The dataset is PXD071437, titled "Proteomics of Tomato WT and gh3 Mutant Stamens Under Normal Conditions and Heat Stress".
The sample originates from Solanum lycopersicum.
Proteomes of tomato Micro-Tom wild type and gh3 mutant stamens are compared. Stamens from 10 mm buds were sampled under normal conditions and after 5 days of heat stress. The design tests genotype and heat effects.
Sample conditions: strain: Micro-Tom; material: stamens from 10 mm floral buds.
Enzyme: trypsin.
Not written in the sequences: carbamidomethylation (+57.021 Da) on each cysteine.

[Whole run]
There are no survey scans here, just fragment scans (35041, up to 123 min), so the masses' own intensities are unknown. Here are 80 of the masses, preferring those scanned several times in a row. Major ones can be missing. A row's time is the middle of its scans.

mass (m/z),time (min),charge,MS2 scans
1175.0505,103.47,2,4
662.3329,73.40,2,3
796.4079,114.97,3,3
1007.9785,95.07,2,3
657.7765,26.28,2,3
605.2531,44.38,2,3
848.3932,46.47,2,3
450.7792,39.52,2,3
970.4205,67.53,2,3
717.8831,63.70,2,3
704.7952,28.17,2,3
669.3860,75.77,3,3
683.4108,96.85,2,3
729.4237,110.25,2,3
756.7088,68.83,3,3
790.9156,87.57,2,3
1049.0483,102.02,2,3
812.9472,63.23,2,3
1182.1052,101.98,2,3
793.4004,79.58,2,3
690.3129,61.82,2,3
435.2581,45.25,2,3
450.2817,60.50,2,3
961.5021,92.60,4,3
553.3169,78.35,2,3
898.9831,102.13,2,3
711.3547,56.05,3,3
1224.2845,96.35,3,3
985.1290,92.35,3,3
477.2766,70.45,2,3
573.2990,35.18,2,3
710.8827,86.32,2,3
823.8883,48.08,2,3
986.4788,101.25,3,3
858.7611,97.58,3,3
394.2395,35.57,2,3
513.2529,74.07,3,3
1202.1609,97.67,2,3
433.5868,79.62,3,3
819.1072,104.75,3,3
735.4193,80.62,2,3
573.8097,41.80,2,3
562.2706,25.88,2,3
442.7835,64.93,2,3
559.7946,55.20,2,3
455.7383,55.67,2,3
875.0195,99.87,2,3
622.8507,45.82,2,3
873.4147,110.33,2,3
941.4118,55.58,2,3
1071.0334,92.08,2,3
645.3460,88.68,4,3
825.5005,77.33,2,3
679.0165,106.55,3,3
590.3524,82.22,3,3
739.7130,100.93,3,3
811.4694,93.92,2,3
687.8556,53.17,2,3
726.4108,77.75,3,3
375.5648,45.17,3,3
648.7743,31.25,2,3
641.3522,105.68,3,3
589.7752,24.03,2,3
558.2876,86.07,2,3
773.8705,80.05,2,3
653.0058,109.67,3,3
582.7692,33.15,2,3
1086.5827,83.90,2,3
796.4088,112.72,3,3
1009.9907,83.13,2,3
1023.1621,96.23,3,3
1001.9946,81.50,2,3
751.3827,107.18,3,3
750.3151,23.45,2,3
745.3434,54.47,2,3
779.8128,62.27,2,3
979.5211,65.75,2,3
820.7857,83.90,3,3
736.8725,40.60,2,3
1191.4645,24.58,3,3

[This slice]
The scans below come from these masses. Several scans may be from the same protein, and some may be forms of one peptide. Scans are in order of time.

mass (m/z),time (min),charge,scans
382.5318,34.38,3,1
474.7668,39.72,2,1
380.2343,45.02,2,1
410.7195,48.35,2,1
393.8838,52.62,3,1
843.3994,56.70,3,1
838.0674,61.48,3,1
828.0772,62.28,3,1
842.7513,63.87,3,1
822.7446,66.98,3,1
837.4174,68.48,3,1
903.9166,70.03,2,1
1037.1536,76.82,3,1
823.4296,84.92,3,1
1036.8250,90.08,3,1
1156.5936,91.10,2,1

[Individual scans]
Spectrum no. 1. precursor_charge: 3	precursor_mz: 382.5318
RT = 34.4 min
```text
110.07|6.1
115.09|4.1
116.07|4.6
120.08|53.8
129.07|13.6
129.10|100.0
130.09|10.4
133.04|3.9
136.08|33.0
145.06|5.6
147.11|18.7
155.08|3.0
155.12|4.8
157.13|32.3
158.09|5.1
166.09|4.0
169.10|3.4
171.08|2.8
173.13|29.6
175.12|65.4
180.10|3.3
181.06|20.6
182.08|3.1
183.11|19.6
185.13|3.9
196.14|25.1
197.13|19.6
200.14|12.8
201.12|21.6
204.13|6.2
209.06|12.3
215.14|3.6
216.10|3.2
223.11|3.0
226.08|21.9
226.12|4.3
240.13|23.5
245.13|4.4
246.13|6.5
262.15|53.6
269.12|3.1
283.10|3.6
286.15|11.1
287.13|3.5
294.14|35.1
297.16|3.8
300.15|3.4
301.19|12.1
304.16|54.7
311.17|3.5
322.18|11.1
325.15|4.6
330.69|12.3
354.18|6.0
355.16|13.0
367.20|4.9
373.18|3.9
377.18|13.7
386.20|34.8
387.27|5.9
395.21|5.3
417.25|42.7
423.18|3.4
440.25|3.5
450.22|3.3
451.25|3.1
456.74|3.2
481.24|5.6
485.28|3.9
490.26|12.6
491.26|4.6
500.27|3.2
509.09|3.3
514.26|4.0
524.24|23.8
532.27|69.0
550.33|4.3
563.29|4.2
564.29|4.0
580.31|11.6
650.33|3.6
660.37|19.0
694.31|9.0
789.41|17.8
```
Ranking:
1. ENIEKDIER - confident
From: a variant or close relative of Cell division cycle protein 48 homolog (LOC101266129, A0A3Q7HWE0)
Ions assigned: {"y4": 532.27, "y1": 175.12, "y2": 304.16, "y3": 417.25, "y6-H2O^2": 386.20, "b2-H2O": 226.08, "y5": 660.37, "y6": 789.41, "internal EKD-H2O": 355.16, "y5^2": 330.69, "y5-NH3^2": 322.18, "y2-H2O": 286.15, "y6^2": 395.21, "y1-NH3": 158.09, "y4-H2O": 514.26, "internal EKD": 373.18, "y2-NH3": 287.13, "a2": 216.10}

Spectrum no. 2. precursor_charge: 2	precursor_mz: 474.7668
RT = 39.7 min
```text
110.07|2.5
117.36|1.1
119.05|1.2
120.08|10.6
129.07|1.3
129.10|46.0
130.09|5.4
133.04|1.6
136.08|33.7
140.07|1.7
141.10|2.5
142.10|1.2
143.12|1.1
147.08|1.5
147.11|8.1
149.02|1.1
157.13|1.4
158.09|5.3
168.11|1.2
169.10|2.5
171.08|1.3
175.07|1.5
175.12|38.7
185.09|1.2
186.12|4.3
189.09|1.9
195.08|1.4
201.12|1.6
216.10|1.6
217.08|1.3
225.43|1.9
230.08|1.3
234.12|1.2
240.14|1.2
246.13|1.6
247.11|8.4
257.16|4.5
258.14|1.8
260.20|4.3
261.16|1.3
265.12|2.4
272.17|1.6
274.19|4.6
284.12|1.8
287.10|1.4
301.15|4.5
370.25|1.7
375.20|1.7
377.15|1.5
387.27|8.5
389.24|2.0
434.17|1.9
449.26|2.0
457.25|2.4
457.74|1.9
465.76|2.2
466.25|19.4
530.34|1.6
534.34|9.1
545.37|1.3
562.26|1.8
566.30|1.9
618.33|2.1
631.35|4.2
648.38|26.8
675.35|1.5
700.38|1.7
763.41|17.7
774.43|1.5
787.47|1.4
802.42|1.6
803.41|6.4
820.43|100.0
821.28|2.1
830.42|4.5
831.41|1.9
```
Ranking:
1. KGDNFLVR - confident
From: Cell division cycle protein 48 homolog (LOC101266129, A0A3Q7HWE0)
Ions assigned: {"y7": 820.43, "y1": 175.12, "y5": 648.38, "prec-NH3^2": 466.25, "y6": 763.41, "F immonium": 120.08, "y4": 534.34, "y3": 387.27, "y7-NH3": 803.41, "y1-NH3": 158.09, "y2": 274.19, "y2-NH3": 257.16, "b3": 301.15, "b2": 186.12, "y5-NH3": 631.35, "b2-NH3": 169.10, "prec-H2O^2": 465.76, "internal GDNF": 434.17, "b5": 562.26, "b3-NH3": 284.12, "y3-NH3": 370.25, "internal NFL": 375.20, "y7-H2O": 802.42, "internal DNF": 377.15, "b6": 675.35, "internal GDN": 287.10, "internal FL": 261.16, "internal DN": 230.08, "b2-H2O": 168.11}

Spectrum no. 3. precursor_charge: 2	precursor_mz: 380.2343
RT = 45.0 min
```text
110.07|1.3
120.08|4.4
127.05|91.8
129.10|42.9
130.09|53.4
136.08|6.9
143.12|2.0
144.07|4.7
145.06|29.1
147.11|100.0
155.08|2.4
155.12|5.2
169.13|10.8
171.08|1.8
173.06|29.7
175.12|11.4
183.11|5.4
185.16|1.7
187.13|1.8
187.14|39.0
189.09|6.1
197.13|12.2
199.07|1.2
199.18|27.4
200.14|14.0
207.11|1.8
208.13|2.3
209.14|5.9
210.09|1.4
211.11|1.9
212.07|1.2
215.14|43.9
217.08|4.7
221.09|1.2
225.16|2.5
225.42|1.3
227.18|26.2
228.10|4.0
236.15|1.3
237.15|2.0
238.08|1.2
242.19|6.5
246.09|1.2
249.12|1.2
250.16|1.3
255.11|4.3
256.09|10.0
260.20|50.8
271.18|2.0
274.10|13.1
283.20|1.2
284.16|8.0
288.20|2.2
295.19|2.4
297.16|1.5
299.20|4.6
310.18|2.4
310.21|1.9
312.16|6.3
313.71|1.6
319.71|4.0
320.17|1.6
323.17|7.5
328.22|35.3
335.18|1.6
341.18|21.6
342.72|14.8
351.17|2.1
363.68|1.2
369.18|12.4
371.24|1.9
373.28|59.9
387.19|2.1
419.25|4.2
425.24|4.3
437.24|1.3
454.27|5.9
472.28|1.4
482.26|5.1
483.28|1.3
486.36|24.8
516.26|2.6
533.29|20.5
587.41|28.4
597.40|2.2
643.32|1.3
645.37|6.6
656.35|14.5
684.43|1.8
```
Ranking:
1. GDTILIK - confident
From: Cell division cycle protein 48 homolog (LOC101266129, A0A3Q7HWE0)
Ions assigned: {"y1": 147.11, "y3": 373.28, "y1-NH3": 130.09, "y2": 260.20, "internal TI": 215.14, "y1-H2O": 129.10, "internal TI-CO": 187.14, "internal TIL": 328.22, "b2": 173.06, "a2": 145.06, "y5": 587.41, "internal IL-CO": 199.18, "internal IL": 227.18, "y4": 486.36, "y6-H2O^2": 342.72, "b3": 274.10, "b4-H2O": 369.18, "internal TI-H2O": 197.13, "b3-H2O": 256.09, "y2-H2O": 242.19, "internal DT-CO": 189.09, "b5-H2O": 482.26, "internal DT": 217.08, "b4": 387.19, "internal TIL-H2O": 310.21, "y6-H2O": 684.43, "internal DT-H2O": 199.07}

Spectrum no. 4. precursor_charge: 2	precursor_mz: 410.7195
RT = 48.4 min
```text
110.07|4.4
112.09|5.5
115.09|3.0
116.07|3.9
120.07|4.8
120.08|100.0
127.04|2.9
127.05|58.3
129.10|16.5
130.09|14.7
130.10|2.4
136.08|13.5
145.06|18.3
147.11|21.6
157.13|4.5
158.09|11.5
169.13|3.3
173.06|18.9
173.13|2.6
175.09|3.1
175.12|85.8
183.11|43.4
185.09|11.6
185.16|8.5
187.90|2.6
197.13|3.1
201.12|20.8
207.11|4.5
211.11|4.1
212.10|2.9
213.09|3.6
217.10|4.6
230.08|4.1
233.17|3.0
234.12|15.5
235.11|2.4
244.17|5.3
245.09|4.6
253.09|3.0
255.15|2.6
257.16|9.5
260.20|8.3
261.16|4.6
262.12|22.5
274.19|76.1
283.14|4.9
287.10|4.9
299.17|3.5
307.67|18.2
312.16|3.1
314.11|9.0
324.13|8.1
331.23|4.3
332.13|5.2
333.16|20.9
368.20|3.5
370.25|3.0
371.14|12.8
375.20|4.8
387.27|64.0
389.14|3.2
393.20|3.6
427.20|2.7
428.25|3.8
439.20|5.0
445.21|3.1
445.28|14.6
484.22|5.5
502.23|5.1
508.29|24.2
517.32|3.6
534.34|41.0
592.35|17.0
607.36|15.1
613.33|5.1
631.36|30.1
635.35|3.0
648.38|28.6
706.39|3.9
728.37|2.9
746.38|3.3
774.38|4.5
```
Against scan 2, the neutral mass is about 128.09 Da lighter. Shared peaks include scan 2's y1, y2, y3, y4 and y5. Shifted by that mass: that scan's b3 to 173.06 (b2 here).
Ranking:
1. GDNFLVR - confident
From: Cell division cycle protein 48 homolog (LOC101266129, A0A3Q7HWE0)
Ions assigned: {"F immonium": 120.08, "y1": 175.12, "y2": 274.19, "y3": 387.27, "y4": 534.34, "y5-NH3": 631.36, "y5": 648.38, "internal NF": 262.12, "b2": 173.06, "a2": 145.06, "internal NF-CO": 234.12, "y1-NH3": 158.09, "y2-NH3": 257.16, "R-NH3 immonium": 112.09, "b3": 287.10, "internal NFL": 375.20, "internal FL": 261.16, "internal DN": 230.08, "y4-NH3": 517.32, "y6-NH3": 746.38, "internal FL-CO": 233.17, "y3-NH3": 370.25}

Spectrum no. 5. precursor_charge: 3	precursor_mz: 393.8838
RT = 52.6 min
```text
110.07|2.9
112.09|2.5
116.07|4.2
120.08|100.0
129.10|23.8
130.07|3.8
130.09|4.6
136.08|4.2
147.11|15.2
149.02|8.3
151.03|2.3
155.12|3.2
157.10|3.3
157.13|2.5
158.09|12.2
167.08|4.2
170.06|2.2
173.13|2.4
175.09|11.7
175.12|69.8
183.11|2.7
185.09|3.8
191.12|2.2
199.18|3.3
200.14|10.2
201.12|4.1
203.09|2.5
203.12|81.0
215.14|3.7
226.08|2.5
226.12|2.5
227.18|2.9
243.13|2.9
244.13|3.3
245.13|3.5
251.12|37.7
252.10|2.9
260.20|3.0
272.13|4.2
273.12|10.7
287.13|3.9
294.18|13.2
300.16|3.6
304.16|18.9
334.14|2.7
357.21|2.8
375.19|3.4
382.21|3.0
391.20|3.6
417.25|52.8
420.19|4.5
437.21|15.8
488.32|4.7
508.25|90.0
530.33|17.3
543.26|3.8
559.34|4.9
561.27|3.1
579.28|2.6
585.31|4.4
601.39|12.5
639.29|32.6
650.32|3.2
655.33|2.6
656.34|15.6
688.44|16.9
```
Ranking:
1. KDFSTAILER - confident
From: Cell division cycle protein 48 homolog (LOC101266129, A0A3Q7HWE0)
Ions assigned: {"F immonium": 120.08, "y1": 175.12, "y3": 417.25, "y2": 304.16, "y4": 530.33, "y1-NH3": 158.09, "y2-NH3": 287.13, "b3": 391.20, "b2": 244.13, "b6": 650.32, "b5-H2O": 561.27, "b5": 579.28, "b2-H2O": 226.12, "R-NH3 immonium": 112.09}

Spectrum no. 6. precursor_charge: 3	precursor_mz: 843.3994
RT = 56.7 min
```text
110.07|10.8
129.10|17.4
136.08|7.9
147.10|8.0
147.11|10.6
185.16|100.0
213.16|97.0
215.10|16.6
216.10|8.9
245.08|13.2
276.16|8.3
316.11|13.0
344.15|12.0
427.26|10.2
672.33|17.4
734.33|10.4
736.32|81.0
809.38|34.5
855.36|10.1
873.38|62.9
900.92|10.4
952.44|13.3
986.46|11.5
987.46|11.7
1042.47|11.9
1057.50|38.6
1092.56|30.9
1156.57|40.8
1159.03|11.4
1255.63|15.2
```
Ranking:
1. LVVDEATNDDNSVVAIHPDTM[Oxidation]EK - confident
From: a variant or close relative of Cell division cycle protein 48 homolog (LOC101266129, A0A3Q7HWE0)
Ions assigned: {"a2": 185.16, "b2": 213.16, "y6": 736.32, "y7": 873.38, "y10": 1156.57, "y9": 1057.50, "y7-CH4SO": 809.38, "y1-H2O": 129.10, "internal VD": 215.10, "y11": 1255.63, "internal DE": 245.08, "internal DEA": 316.11, "internal VDE": 344.15, "y19-H2O^2": 1042.47, "y8": 986.46, "H immonium": 110.07, "y1": 147.11, "y16^2": 900.92, "b4": 427.26, "y7-H2O": 855.36, "internal TN": 216.10, "y2": 276.16}

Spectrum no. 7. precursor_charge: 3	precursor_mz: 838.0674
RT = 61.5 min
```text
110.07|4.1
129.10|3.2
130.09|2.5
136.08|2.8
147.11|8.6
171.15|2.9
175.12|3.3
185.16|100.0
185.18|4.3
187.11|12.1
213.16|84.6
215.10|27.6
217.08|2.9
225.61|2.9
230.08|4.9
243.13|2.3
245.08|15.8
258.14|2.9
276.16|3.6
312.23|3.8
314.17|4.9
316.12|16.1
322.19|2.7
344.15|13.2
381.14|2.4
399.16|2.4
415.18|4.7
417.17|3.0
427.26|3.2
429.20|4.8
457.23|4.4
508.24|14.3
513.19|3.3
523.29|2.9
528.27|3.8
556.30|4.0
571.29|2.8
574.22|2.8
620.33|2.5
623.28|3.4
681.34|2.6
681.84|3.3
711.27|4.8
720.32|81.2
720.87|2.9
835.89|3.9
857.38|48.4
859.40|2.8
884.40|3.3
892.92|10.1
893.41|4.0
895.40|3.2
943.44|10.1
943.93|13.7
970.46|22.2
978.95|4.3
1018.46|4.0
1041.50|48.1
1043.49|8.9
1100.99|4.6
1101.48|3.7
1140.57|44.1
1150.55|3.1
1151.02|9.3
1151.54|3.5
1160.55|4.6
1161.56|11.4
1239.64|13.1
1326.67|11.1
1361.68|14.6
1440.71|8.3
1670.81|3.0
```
Compared with scan 6, the neutral mass is about 16.00 Da lighter. The peaks in common include that scan's b2, b4, y1 and y2. Shifted by that mass: scan 6's y6 to 720.32, y7 to 857.38, y8 to 970.46, y9 to 1041.50, y10 to 1140.57.
Ranking:
1. LVVDEATNDDNSVVAIHPDTMEK - confident
From: a variant or close relative of Cell division cycle protein 48 homolog (LOC101266129, A0A3Q7HWE0)
Ions assigned: {"a2": 185.16, "b2": 213.16, "y6": 720.32, "y7": 857.38, "y9": 1041.50, "y10": 1140.57, "internal VD": 215.10, "y8": 970.46, "internal DEA": 316.12, "internal DE": 245.08, "y4": 508.24, "internal VDE": 344.15, "y11": 1239.64, "internal SV": 187.11, "y12": 1326.67, "y16^2": 892.92, "y17^2": 943.44, "y1": 147.11, "y13": 1440.71, "internal VVD": 314.17, "internal ND": 230.08, "y7^2": 429.20, "internal VDEA": 415.18, "y20^2": 1100.99, "y18^2": 978.95, "H immonium": 110.07, "b5": 556.30, "y15^2": 835.89, "b3": 312.23, "y2": 276.16, "y5": 623.28, "y16-NH3^2": 884.40, "y1-H2O": 129.10, "b4": 427.26, "internal DEAT": 417.17, "internal DT": 217.08, "y2-H2O": 258.14, "y13^2": 720.87, "internal PDTME": 574.22, "internal AIH": 322.19, "y11^2": 620.33, "y1-NH3": 130.09}

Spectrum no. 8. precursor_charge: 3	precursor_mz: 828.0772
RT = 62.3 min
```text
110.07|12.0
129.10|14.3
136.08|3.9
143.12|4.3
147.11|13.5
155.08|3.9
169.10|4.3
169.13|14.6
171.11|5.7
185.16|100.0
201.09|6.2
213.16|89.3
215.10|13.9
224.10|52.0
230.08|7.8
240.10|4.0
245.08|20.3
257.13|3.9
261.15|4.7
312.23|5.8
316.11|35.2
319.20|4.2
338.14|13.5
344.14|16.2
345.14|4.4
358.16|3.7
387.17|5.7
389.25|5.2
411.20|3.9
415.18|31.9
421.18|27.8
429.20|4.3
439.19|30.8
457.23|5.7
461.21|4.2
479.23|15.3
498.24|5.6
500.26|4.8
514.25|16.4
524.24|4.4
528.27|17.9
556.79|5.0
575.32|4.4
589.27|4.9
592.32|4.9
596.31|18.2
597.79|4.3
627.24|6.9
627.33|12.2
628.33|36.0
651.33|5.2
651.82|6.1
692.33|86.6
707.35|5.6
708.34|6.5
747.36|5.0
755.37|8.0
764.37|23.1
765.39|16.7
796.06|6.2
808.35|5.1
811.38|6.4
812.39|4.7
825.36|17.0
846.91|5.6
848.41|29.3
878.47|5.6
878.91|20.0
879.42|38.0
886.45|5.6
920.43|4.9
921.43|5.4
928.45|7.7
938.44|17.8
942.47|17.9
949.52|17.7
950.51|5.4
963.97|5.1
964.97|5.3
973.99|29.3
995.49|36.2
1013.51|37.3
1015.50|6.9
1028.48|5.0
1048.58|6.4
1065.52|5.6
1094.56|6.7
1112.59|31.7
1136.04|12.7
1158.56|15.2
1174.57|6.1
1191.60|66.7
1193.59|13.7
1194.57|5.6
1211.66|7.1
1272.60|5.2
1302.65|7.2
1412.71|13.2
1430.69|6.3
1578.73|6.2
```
Ranking:
1. LVVDEAVNDDNSVVALHPATM[Oxidation]EK - confident
From: Cell division cycle protein 48 homolog (LOC101266129, A0A3Q7HWE0)
Ions assigned: {"a2": 185.16, "b2": 213.16, "y6": 692.33, "y16^2 isotope": 879.42, "y9": 1013.51, "y9-H2O": 995.49, "y6-CH4SO": 628.33, "internal DEA": 316.11, "internal VDEA": 415.18, "y10": 1112.59, "y14^2": 764.37, "y16^2": 878.91, "y8": 942.47, "b9-NH3": 938.44, "y7-CH4SO": 765.39, "internal VDE": 344.14, "y1-H2O": 129.10, "y1": 147.11, "y13": 1412.71, "b6": 627.33, "H immonium": 110.07, "y14-H2O^2": 755.37, "y17^2": 928.45, "y11": 1211.66, "y10-H2O": 1094.56, "y7-H2O": 811.38, "y10-CH4SO": 1048.58, "b3": 312.23, "y16-CH4SO^2": 846.91, "y8-CH4SO": 878.47, "y18^2": 963.97, "y19^2": 1028.48, "y10^2": 556.79, "y4": 524.24}

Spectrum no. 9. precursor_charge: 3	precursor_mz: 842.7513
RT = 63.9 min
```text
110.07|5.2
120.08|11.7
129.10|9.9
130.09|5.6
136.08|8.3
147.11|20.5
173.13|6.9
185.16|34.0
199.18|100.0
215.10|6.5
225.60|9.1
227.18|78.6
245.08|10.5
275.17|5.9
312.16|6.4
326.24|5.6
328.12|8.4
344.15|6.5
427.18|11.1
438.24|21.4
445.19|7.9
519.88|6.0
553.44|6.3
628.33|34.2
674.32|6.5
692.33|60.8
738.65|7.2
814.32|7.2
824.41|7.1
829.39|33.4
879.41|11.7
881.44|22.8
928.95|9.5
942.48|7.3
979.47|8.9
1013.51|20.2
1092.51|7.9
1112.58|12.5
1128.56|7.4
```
Ranking:
1. LIVDETVNDDNSVVALHPATM[Oxidation]EK - fairly confident
From: a variant or close relative of Cell division cycle protein 48 homolog (LOC101266129, A0A3Q7HWE0)
Ions assigned: {"a2": 199.18, "b2": 227.18, "y6": 692.33, "y6-CH4SO": 628.33, "y7": 829.39, "y1": 147.11, "y9": 1013.51, "y10": 1112.58, "internal DE": 245.08, "y1-H2O": 129.10, "internal VDET": 445.19, "y8": 942.48, "internal VDE": 344.15, "y6-H2O": 674.32, "internal VD": 215.10, "y1-NH3": 130.09, "b3": 326.24, "H immonium": 110.07}

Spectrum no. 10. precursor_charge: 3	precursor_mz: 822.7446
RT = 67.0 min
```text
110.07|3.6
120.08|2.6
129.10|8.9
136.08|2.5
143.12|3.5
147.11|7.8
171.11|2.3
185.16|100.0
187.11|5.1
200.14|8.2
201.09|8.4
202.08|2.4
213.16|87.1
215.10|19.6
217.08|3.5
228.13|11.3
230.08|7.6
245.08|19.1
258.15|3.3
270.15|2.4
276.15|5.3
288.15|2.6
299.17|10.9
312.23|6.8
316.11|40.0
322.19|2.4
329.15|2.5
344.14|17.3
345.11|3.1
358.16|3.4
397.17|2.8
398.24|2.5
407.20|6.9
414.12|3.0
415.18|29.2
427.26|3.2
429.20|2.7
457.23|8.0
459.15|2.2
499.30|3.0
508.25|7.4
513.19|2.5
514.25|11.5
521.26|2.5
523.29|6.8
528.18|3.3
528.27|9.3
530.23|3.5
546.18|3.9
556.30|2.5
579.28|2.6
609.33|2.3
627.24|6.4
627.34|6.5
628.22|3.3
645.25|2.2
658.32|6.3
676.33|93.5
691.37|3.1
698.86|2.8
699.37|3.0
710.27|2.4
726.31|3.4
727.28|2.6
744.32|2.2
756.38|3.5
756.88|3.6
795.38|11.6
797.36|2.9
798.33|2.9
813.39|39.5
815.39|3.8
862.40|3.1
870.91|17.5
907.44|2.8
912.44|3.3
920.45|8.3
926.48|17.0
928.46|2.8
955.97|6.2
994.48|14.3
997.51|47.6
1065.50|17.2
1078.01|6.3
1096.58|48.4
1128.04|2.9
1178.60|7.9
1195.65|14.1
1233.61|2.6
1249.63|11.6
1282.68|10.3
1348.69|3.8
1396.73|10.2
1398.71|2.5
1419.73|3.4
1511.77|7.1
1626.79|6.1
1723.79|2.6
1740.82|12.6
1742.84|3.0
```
Relative to scan 8, the neutral mass is about 16.00 Da lighter. Recurring here: that scan's b2, b3, b6 and y1. Moved by the same mass: scan 8's y4 to 508.25, y6 to 676.33, y8 to 926.48, y9 to 997.51, y10 to 1096.58.
Ranking:
1. LVVDEAVNDDNSVVALHPATMEK - confident
From: Cell division cycle protein 48 homolog (LOC101266129, A0A3Q7HWE0)
Ions assigned: {"a2": 185.16, "y6": 676.33, "b2": 213.16, "y10": 1096.58, "y9": 997.51, "internal DEA": 316.11, "y7": 813.39, "internal VDEA": 415.18, "internal VD": 215.10, "internal DE": 245.08, "y16^2": 870.91, "internal VDE": 344.14, "y8": 926.48, "y11": 1195.65, "y16": 1740.82, "y7-H2O": 795.38, "y12": 1282.68, "y13": 1396.73, "y1-H2O": 129.10, "internal EA": 201.09, "y17^2": 920.45, "y1": 147.11, "internal ND": 230.08, "y4": 508.25, "y14": 1511.77, "y3": 407.20, "b3": 312.23, "b6": 627.34, "y20^2": 1078.01, "y6-H2O": 658.32, "y18^2": 955.97, "y15": 1626.79, "y2": 276.15, "internal SV": 187.11, "H immonium": 110.07, "y14^2 isotope": 756.88, "internal PATME": 530.23, "y14^2": 756.38, "internal DE-CO": 217.08, "internal AV-CO": 143.12, "y2-H2O": 258.15, "b4": 427.26, "y16-NH3^2": 862.40, "internal NDD": 345.11, "y13^2": 698.86, "y5": 579.28, "y16-NH3": 1723.79, "prec^2": 1233.61, "internal VND": 329.15, "b5": 556.30, "internal ALH": 322.19, "internal NS": 202.08, "internal PAT": 270.15, "internal AV": 171.11, "b6-H2O": 609.33, "internal NDDN": 459.15}

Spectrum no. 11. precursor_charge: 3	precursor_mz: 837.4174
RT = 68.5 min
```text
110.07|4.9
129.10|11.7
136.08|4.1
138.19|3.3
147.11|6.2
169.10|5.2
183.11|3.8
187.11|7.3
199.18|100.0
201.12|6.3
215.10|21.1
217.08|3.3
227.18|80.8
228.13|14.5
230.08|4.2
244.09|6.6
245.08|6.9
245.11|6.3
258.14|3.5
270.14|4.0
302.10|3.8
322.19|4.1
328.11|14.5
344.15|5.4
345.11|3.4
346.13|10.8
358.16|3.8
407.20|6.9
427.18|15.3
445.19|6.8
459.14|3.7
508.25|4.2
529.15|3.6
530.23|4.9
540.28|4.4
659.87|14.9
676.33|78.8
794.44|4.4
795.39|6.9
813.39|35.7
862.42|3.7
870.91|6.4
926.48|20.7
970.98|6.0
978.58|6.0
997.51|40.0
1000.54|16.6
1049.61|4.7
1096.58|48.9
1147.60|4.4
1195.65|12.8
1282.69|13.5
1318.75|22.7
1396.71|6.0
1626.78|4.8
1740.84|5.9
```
Against scan 9, the neutral mass is about 16.00 Da lighter. Recurring here: scan 9's b2 and y1. Moved by the same mass: that scan's y6 to 676.33, y7 to 813.39, y8 to 926.48, y9 to 997.51, y10 to 1096.58.
Ranking:
1. LIVDETVNDDNSVVALHPATMEK - confident
From: a variant or close relative of Cell division cycle protein 48 homolog (LOC101266129, A0A3Q7HWE0)
Ions assigned: {"a2": 199.18, "b2": 227.18, "y6": 676.33, "y10": 1096.58, "y9": 997.51, "y7": 813.39, "internal VD": 215.10, "y8": 926.48, "internal DET-H2O": 328.11, "y12": 1282.69, "y11": 1195.65, "y1-H2O": 129.10, "internal DET": 346.13, "internal SV": 187.11, "y3": 407.20, "internal DE": 245.08, "y7-H2O": 795.39, "internal VDET": 445.19, "y16^2": 870.91, "internal TV": 201.12, "y1": 147.11, "y18^2": 970.98, "y13": 1396.71, "y16": 1740.84, "internal VDE": 344.15, "internal PA": 169.10, "internal PATME": 530.23, "H immonium": 110.07, "y15": 1626.78, "y10-NH3^2": 540.28, "internal ND": 230.08, "y4": 508.25, "internal ALH": 322.19, "internal PAT": 270.14, "internal TV-H2O": 183.11, "internal NDDN": 459.14, "y2-H2O": 258.14, "internal NDD": 345.11, "internal DE-CO": 217.08}

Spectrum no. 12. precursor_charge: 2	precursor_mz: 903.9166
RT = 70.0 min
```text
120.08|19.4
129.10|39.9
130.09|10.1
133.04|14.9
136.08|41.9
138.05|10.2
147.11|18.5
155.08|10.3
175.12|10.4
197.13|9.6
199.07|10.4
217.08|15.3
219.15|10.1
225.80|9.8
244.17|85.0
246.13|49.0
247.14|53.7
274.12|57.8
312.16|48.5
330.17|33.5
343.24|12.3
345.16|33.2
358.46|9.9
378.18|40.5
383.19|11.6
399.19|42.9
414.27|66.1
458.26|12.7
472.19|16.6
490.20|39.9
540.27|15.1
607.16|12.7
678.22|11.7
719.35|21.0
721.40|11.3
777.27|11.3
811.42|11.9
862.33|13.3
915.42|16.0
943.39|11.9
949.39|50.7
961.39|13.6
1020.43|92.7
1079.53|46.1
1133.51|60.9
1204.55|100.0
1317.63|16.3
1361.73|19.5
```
Ranking:
1. DTICIALADDTCDVPK - confident
From: a variant or close relative of Cell division cycle protein 48 homolog (LOC101266129, A0A3Q7HWE0)
Ions assigned: {"y11": 1204.55, "y9": 1020.43, "y2": 244.17, "y10": 1133.51, "internal IC": 274.12, "y8": 949.39, "internal IC-CO": 246.13, "b3-H2O": 312.16, "y1-H2O": 129.10, "b4": 490.20, "b3": 330.17, "internal CIA": 345.16, "y6": 719.35, "y1": 147.11, "b4-H2O": 472.19, "y12": 1317.63, "b2": 217.08, "C(cam) immonium": 133.04, "y4": 458.26, "y3": 343.24, "b2-H2O": 199.07, "y1-NH3": 130.09, "internal VP": 197.13}

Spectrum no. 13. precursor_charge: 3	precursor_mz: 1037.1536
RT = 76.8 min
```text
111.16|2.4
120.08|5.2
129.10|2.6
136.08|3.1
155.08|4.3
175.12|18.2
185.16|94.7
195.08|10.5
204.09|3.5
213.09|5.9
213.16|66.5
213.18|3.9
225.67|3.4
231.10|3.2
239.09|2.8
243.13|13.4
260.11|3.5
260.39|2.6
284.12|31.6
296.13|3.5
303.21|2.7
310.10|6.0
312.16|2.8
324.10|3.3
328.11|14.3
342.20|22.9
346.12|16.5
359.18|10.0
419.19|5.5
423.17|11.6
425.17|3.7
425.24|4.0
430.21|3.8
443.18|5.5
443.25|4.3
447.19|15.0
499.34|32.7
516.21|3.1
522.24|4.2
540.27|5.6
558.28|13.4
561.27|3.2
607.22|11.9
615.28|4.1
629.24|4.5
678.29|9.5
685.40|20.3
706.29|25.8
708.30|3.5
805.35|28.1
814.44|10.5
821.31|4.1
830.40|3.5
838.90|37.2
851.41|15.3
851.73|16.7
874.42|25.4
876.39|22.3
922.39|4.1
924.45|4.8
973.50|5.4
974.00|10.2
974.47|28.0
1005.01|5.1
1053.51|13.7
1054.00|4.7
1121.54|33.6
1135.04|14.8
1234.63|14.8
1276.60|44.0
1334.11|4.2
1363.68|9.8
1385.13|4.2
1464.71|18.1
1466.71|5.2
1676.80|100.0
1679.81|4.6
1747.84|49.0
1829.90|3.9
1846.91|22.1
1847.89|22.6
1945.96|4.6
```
Ranking:
1. VIETDPGEYCVVAPDTEIFCEGEPVKR - confident
From: Cell division cycle protein 48 homolog (LOC101266129, A0A3Q7HWE0)
Ions assigned: {"y14": 1676.80, "a2": 185.16, "b2": 213.16, "y15": 1747.84, "y22^2": 1276.60, "y14^2": 838.90, "y9": 1121.54, "y4": 499.34, "internal PGE": 284.12, "y8": 974.47, "internal PGEYCV": 706.29, "y15^2": 874.42, "b3": 342.20, "y16": 1846.91, "y6": 685.40, "y1": 175.12, "y12": 1464.71, "internal ETD": 346.12, "internal PGEY": 447.19, "y19^2": 1135.04, "y10": 1234.63, "internal ETD-H2O": 328.11, "y18^2": 1053.51, "b5": 558.28, "internal IE": 243.13, "internal PGEYC": 607.22, "internal YCV": 423.17, "y7": 814.44, "y17^2 isotope": 974.00, "internal CVV": 359.18, "y11": 1363.68, "internal DP": 213.09, "b5-H2O": 540.27, "internal ETDP": 443.18, "y17^2": 973.50, "F immonium": 120.08, "y17": 1945.96, "internal PG": 155.08, "b4": 443.25, "internal YCVV": 522.24, "y23^2": 1334.11, "b4-H2O": 425.24, "y16-NH3": 1829.90, "internal CVVA": 430.21, "y14-NH3^2": 830.40, "internal CV": 260.11, "internal YC": 324.10, "internal ET": 231.10, "y9^2": 561.27, "Y immonium": 136.08, "y2": 303.21}

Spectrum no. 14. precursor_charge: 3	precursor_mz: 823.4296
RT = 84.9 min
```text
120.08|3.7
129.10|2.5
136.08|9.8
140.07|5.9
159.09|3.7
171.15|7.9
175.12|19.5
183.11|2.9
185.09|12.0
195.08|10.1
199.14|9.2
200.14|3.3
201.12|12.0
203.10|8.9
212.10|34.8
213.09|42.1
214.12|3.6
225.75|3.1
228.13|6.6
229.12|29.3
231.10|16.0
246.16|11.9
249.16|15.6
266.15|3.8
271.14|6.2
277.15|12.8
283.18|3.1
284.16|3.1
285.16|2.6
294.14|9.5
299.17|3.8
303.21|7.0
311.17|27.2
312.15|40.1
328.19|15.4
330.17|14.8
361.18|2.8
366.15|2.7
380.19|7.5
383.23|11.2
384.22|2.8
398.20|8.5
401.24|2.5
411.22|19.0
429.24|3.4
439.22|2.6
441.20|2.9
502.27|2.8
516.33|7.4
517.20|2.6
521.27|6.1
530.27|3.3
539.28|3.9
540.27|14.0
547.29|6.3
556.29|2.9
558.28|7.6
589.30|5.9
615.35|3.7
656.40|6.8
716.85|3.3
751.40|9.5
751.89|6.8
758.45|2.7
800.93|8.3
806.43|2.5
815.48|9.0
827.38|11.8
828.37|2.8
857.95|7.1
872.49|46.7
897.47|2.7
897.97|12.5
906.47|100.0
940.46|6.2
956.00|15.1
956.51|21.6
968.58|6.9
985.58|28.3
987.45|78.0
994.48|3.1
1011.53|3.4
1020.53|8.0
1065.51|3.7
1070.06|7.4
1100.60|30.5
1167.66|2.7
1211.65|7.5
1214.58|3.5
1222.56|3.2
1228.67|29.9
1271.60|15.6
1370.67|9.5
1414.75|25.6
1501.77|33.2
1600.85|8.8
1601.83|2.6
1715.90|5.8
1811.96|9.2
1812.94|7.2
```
Ranking:
1. ETVVEVPNVSWQDIGGLENVKR - confident
From: a variant or close relative of Cell division cycle protein 48 homolog (LOC101266129, A0A3Q7HWE0)
Ions assigned: {"y16^2": 906.47, "y8": 872.49, "b2-H2O": 213.09, "b3-H2O": 312.15, "internal PN": 212.10, "y13": 1501.77, "y10": 1100.60, "y11": 1228.67, "internal VE": 229.12, "y9": 985.58, "internal VPN": 311.17, "y12": 1414.75, "y17^2 isotope": 956.51, "y1": 175.12, "b4-H2O": 411.22, "b2": 231.10, "internal VVE": 328.19, "y17^2": 956.00, "b3": 330.17, "b5-H2O": 540.27, "y16-NH3^2": 897.97, "internal TV": 201.12, "y13^2": 751.40, "y16": 1811.96, "internal VV": 199.14, "y7": 815.48, "a2": 203.10, "y14": 1600.85, "internal PNVS": 398.20, "y14^2": 800.93, "y18^2": 1020.53, "internal VV-CO": 171.15, "b5": 558.28, "y11-NH3": 1211.65, "y4": 516.33, "y19^2": 1070.06, "y15^2": 857.95, "y2": 303.21, "internal IGG": 228.13, "W immonium": 159.09, "internal NV": 214.12, "y18-H2O^2": 1011.53, "b4": 429.24, "internal TV-H2O": 183.11, "y6": 758.45, "y16-H2O^2": 897.47, "internal SWQD": 517.20, "a4": 401.24}

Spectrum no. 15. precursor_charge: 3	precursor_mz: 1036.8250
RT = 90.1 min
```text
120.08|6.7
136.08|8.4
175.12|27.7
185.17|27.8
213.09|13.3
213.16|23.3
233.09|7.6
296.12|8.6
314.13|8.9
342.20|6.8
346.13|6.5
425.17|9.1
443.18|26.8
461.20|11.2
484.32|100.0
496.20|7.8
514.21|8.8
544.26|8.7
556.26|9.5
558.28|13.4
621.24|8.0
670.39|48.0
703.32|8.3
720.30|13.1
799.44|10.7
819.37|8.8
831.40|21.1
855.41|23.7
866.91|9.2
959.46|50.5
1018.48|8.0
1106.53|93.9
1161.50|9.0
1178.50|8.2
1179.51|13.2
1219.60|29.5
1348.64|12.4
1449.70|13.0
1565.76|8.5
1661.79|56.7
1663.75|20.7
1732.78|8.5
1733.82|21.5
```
Ranking:
1. VIETDPAEYCVVAPDTEIFCEGEPVIR - confident
From: a variant or close relative of Cell division cycle protein 48 homolog (LOC101266129, A0A3Q7HWE0)
Ions assigned: {"y4": 484.32, "y9": 1106.53, "y14": 1661.79, "y8": 959.46, "y6": 670.39, "y10": 1219.60, "a2": 185.17, "y1": 175.12, "internal ETDP": 443.18, "b8": 855.41, "b2": 213.16, "y14^2": 831.40, "b5": 558.28, "internal DP": 213.09, "internal PAEYCV": 720.30, "y12": 1449.70, "y11": 1348.64, "internal PAEY": 461.20, "y7": 799.44, "internal PDTEI": 556.26, "y15^2": 866.91, "internal TDP": 314.13, "internal TDP-H2O": 296.12, "Y immonium": 136.08, "b10": 1178.50, "internal PAEYC": 621.24, "b9": 1018.48, "b3": 342.20, "F immonium": 120.08, "internal ETD": 346.13}

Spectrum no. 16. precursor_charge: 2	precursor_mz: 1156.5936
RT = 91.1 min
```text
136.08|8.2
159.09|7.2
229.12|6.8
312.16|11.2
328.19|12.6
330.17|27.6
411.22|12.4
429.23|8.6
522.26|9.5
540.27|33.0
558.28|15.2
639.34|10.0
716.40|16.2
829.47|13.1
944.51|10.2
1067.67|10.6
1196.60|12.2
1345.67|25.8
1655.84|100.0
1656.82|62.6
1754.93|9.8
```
Compared with scan 14, the neutral mass is about 156.09 Da lighter. Recurring here: scan 14's b3, b4 and b5. Shifted by that mass: scan 14's y8 to 716.40 (y7 here), y9 to 829.47 (y8 here), y10 to 944.51 (y9 here), y13 to 1345.67 (y12 here), y16 to 1655.84 (y15 here).
Ranking:
1. ETVVEVPNVSWQDIGGLENVK - fairly confident
From: a variant or close relative of Cell division cycle protein 48 homolog (LOC101266129, A0A3Q7HWE0)
Ions assigned: {"y15": 1655.84, "b5-H2O": 540.27, "b3": 330.17, "y12": 1345.67, "y7": 716.40, "b5": 558.28, "y8": 829.47, "internal VVE": 328.19, "b4-H2O": 411.22, "b3-H2O": 312.16, "y9": 944.51, "b6-H2O": 639.34, "y16": 1754.93, "b4": 429.23, "W immonium": 159.09, "internal VE": 229.12}

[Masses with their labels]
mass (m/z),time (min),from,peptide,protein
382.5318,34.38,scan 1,ENIEKDIER,a variant or close relative of Cell division cycle protein 48 homolog (A0A3Q7HWE0)
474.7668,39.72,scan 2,KGDNFLVR,Cell division cycle protein 48 homolog (A0A3Q7HWE0)
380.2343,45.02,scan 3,GDTILIK,Cell division cycle protein 48 homolog (A0A3Q7HWE0)
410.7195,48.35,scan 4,GDNFLVR,Cell division cycle protein 48 homolog (A0A3Q7HWE0)
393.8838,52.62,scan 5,KDFSTAILER,Cell division cycle protein 48 homolog (A0A3Q7HWE0)
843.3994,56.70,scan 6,LVVDEATNDDNSVVAIHPDTM[Oxidation]EK,a variant or close relative of Cell division cycle protein 48 homolog (A0A3Q7HWE0)
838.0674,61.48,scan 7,LVVDEATNDDNSVVAIHPDTMEK,a variant or close relative of Cell division cycle protein 48 homolog (A0A3Q7HWE0)
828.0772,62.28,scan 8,LVVDEAVNDDNSVVALHPATM[Oxidation]EK,Cell division cycle protein 48 homolog (A0A3Q7HWE0)
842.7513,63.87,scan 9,LIVDETVNDDNSVVALHPATM[Oxidation]EK,a variant or close relative of Cell division cycle protein 48 homolog (A0A3Q7HWE0)
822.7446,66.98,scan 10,LVVDEAVNDDNSVVALHPATMEK,Cell division cycle protein 48 homolog (A0A3Q7HWE0)
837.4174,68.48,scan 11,LIVDETVNDDNSVVALHPATMEK,a variant or close relative of Cell division cycle protein 48 homolog (A0A3Q7HWE0)
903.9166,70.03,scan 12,DTICIALADDTCDVPK,a variant or close relative of Cell division cycle protein 48 homolog (A0A3Q7HWE0)
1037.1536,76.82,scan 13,VIETDPGEYCVVAPDTEIFCEGEPVKR,Cell division cycle protein 48 homolog (A0A3Q7HWE0)
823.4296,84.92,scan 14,ETVVEVPNVSWQDIGGLENVKR,a variant or close relative of Cell division cycle protein 48 homolog (A0A3Q7HWE0)
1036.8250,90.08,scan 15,VIETDPAEYCVVAPDTEIFCEGEPVIR,a variant or close relative of Cell division cycle protein 48 homolog (A0A3Q7HWE0)
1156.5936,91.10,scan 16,ETVVEVPNVSWQDIGGLENVK,a variant or close relative of Cell division cycle protein 48 homolog (A0A3Q7HWE0)

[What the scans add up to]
- Scans 1, 2, 3, 4, 5, 6, 7, 8, 9, 10, 11, 12, 13, 14, 15 and 16: 13 peptides of Cell division cycle protein 48 homolog (LOC101266129, A0A3Q7HWE0) or of its close relatives.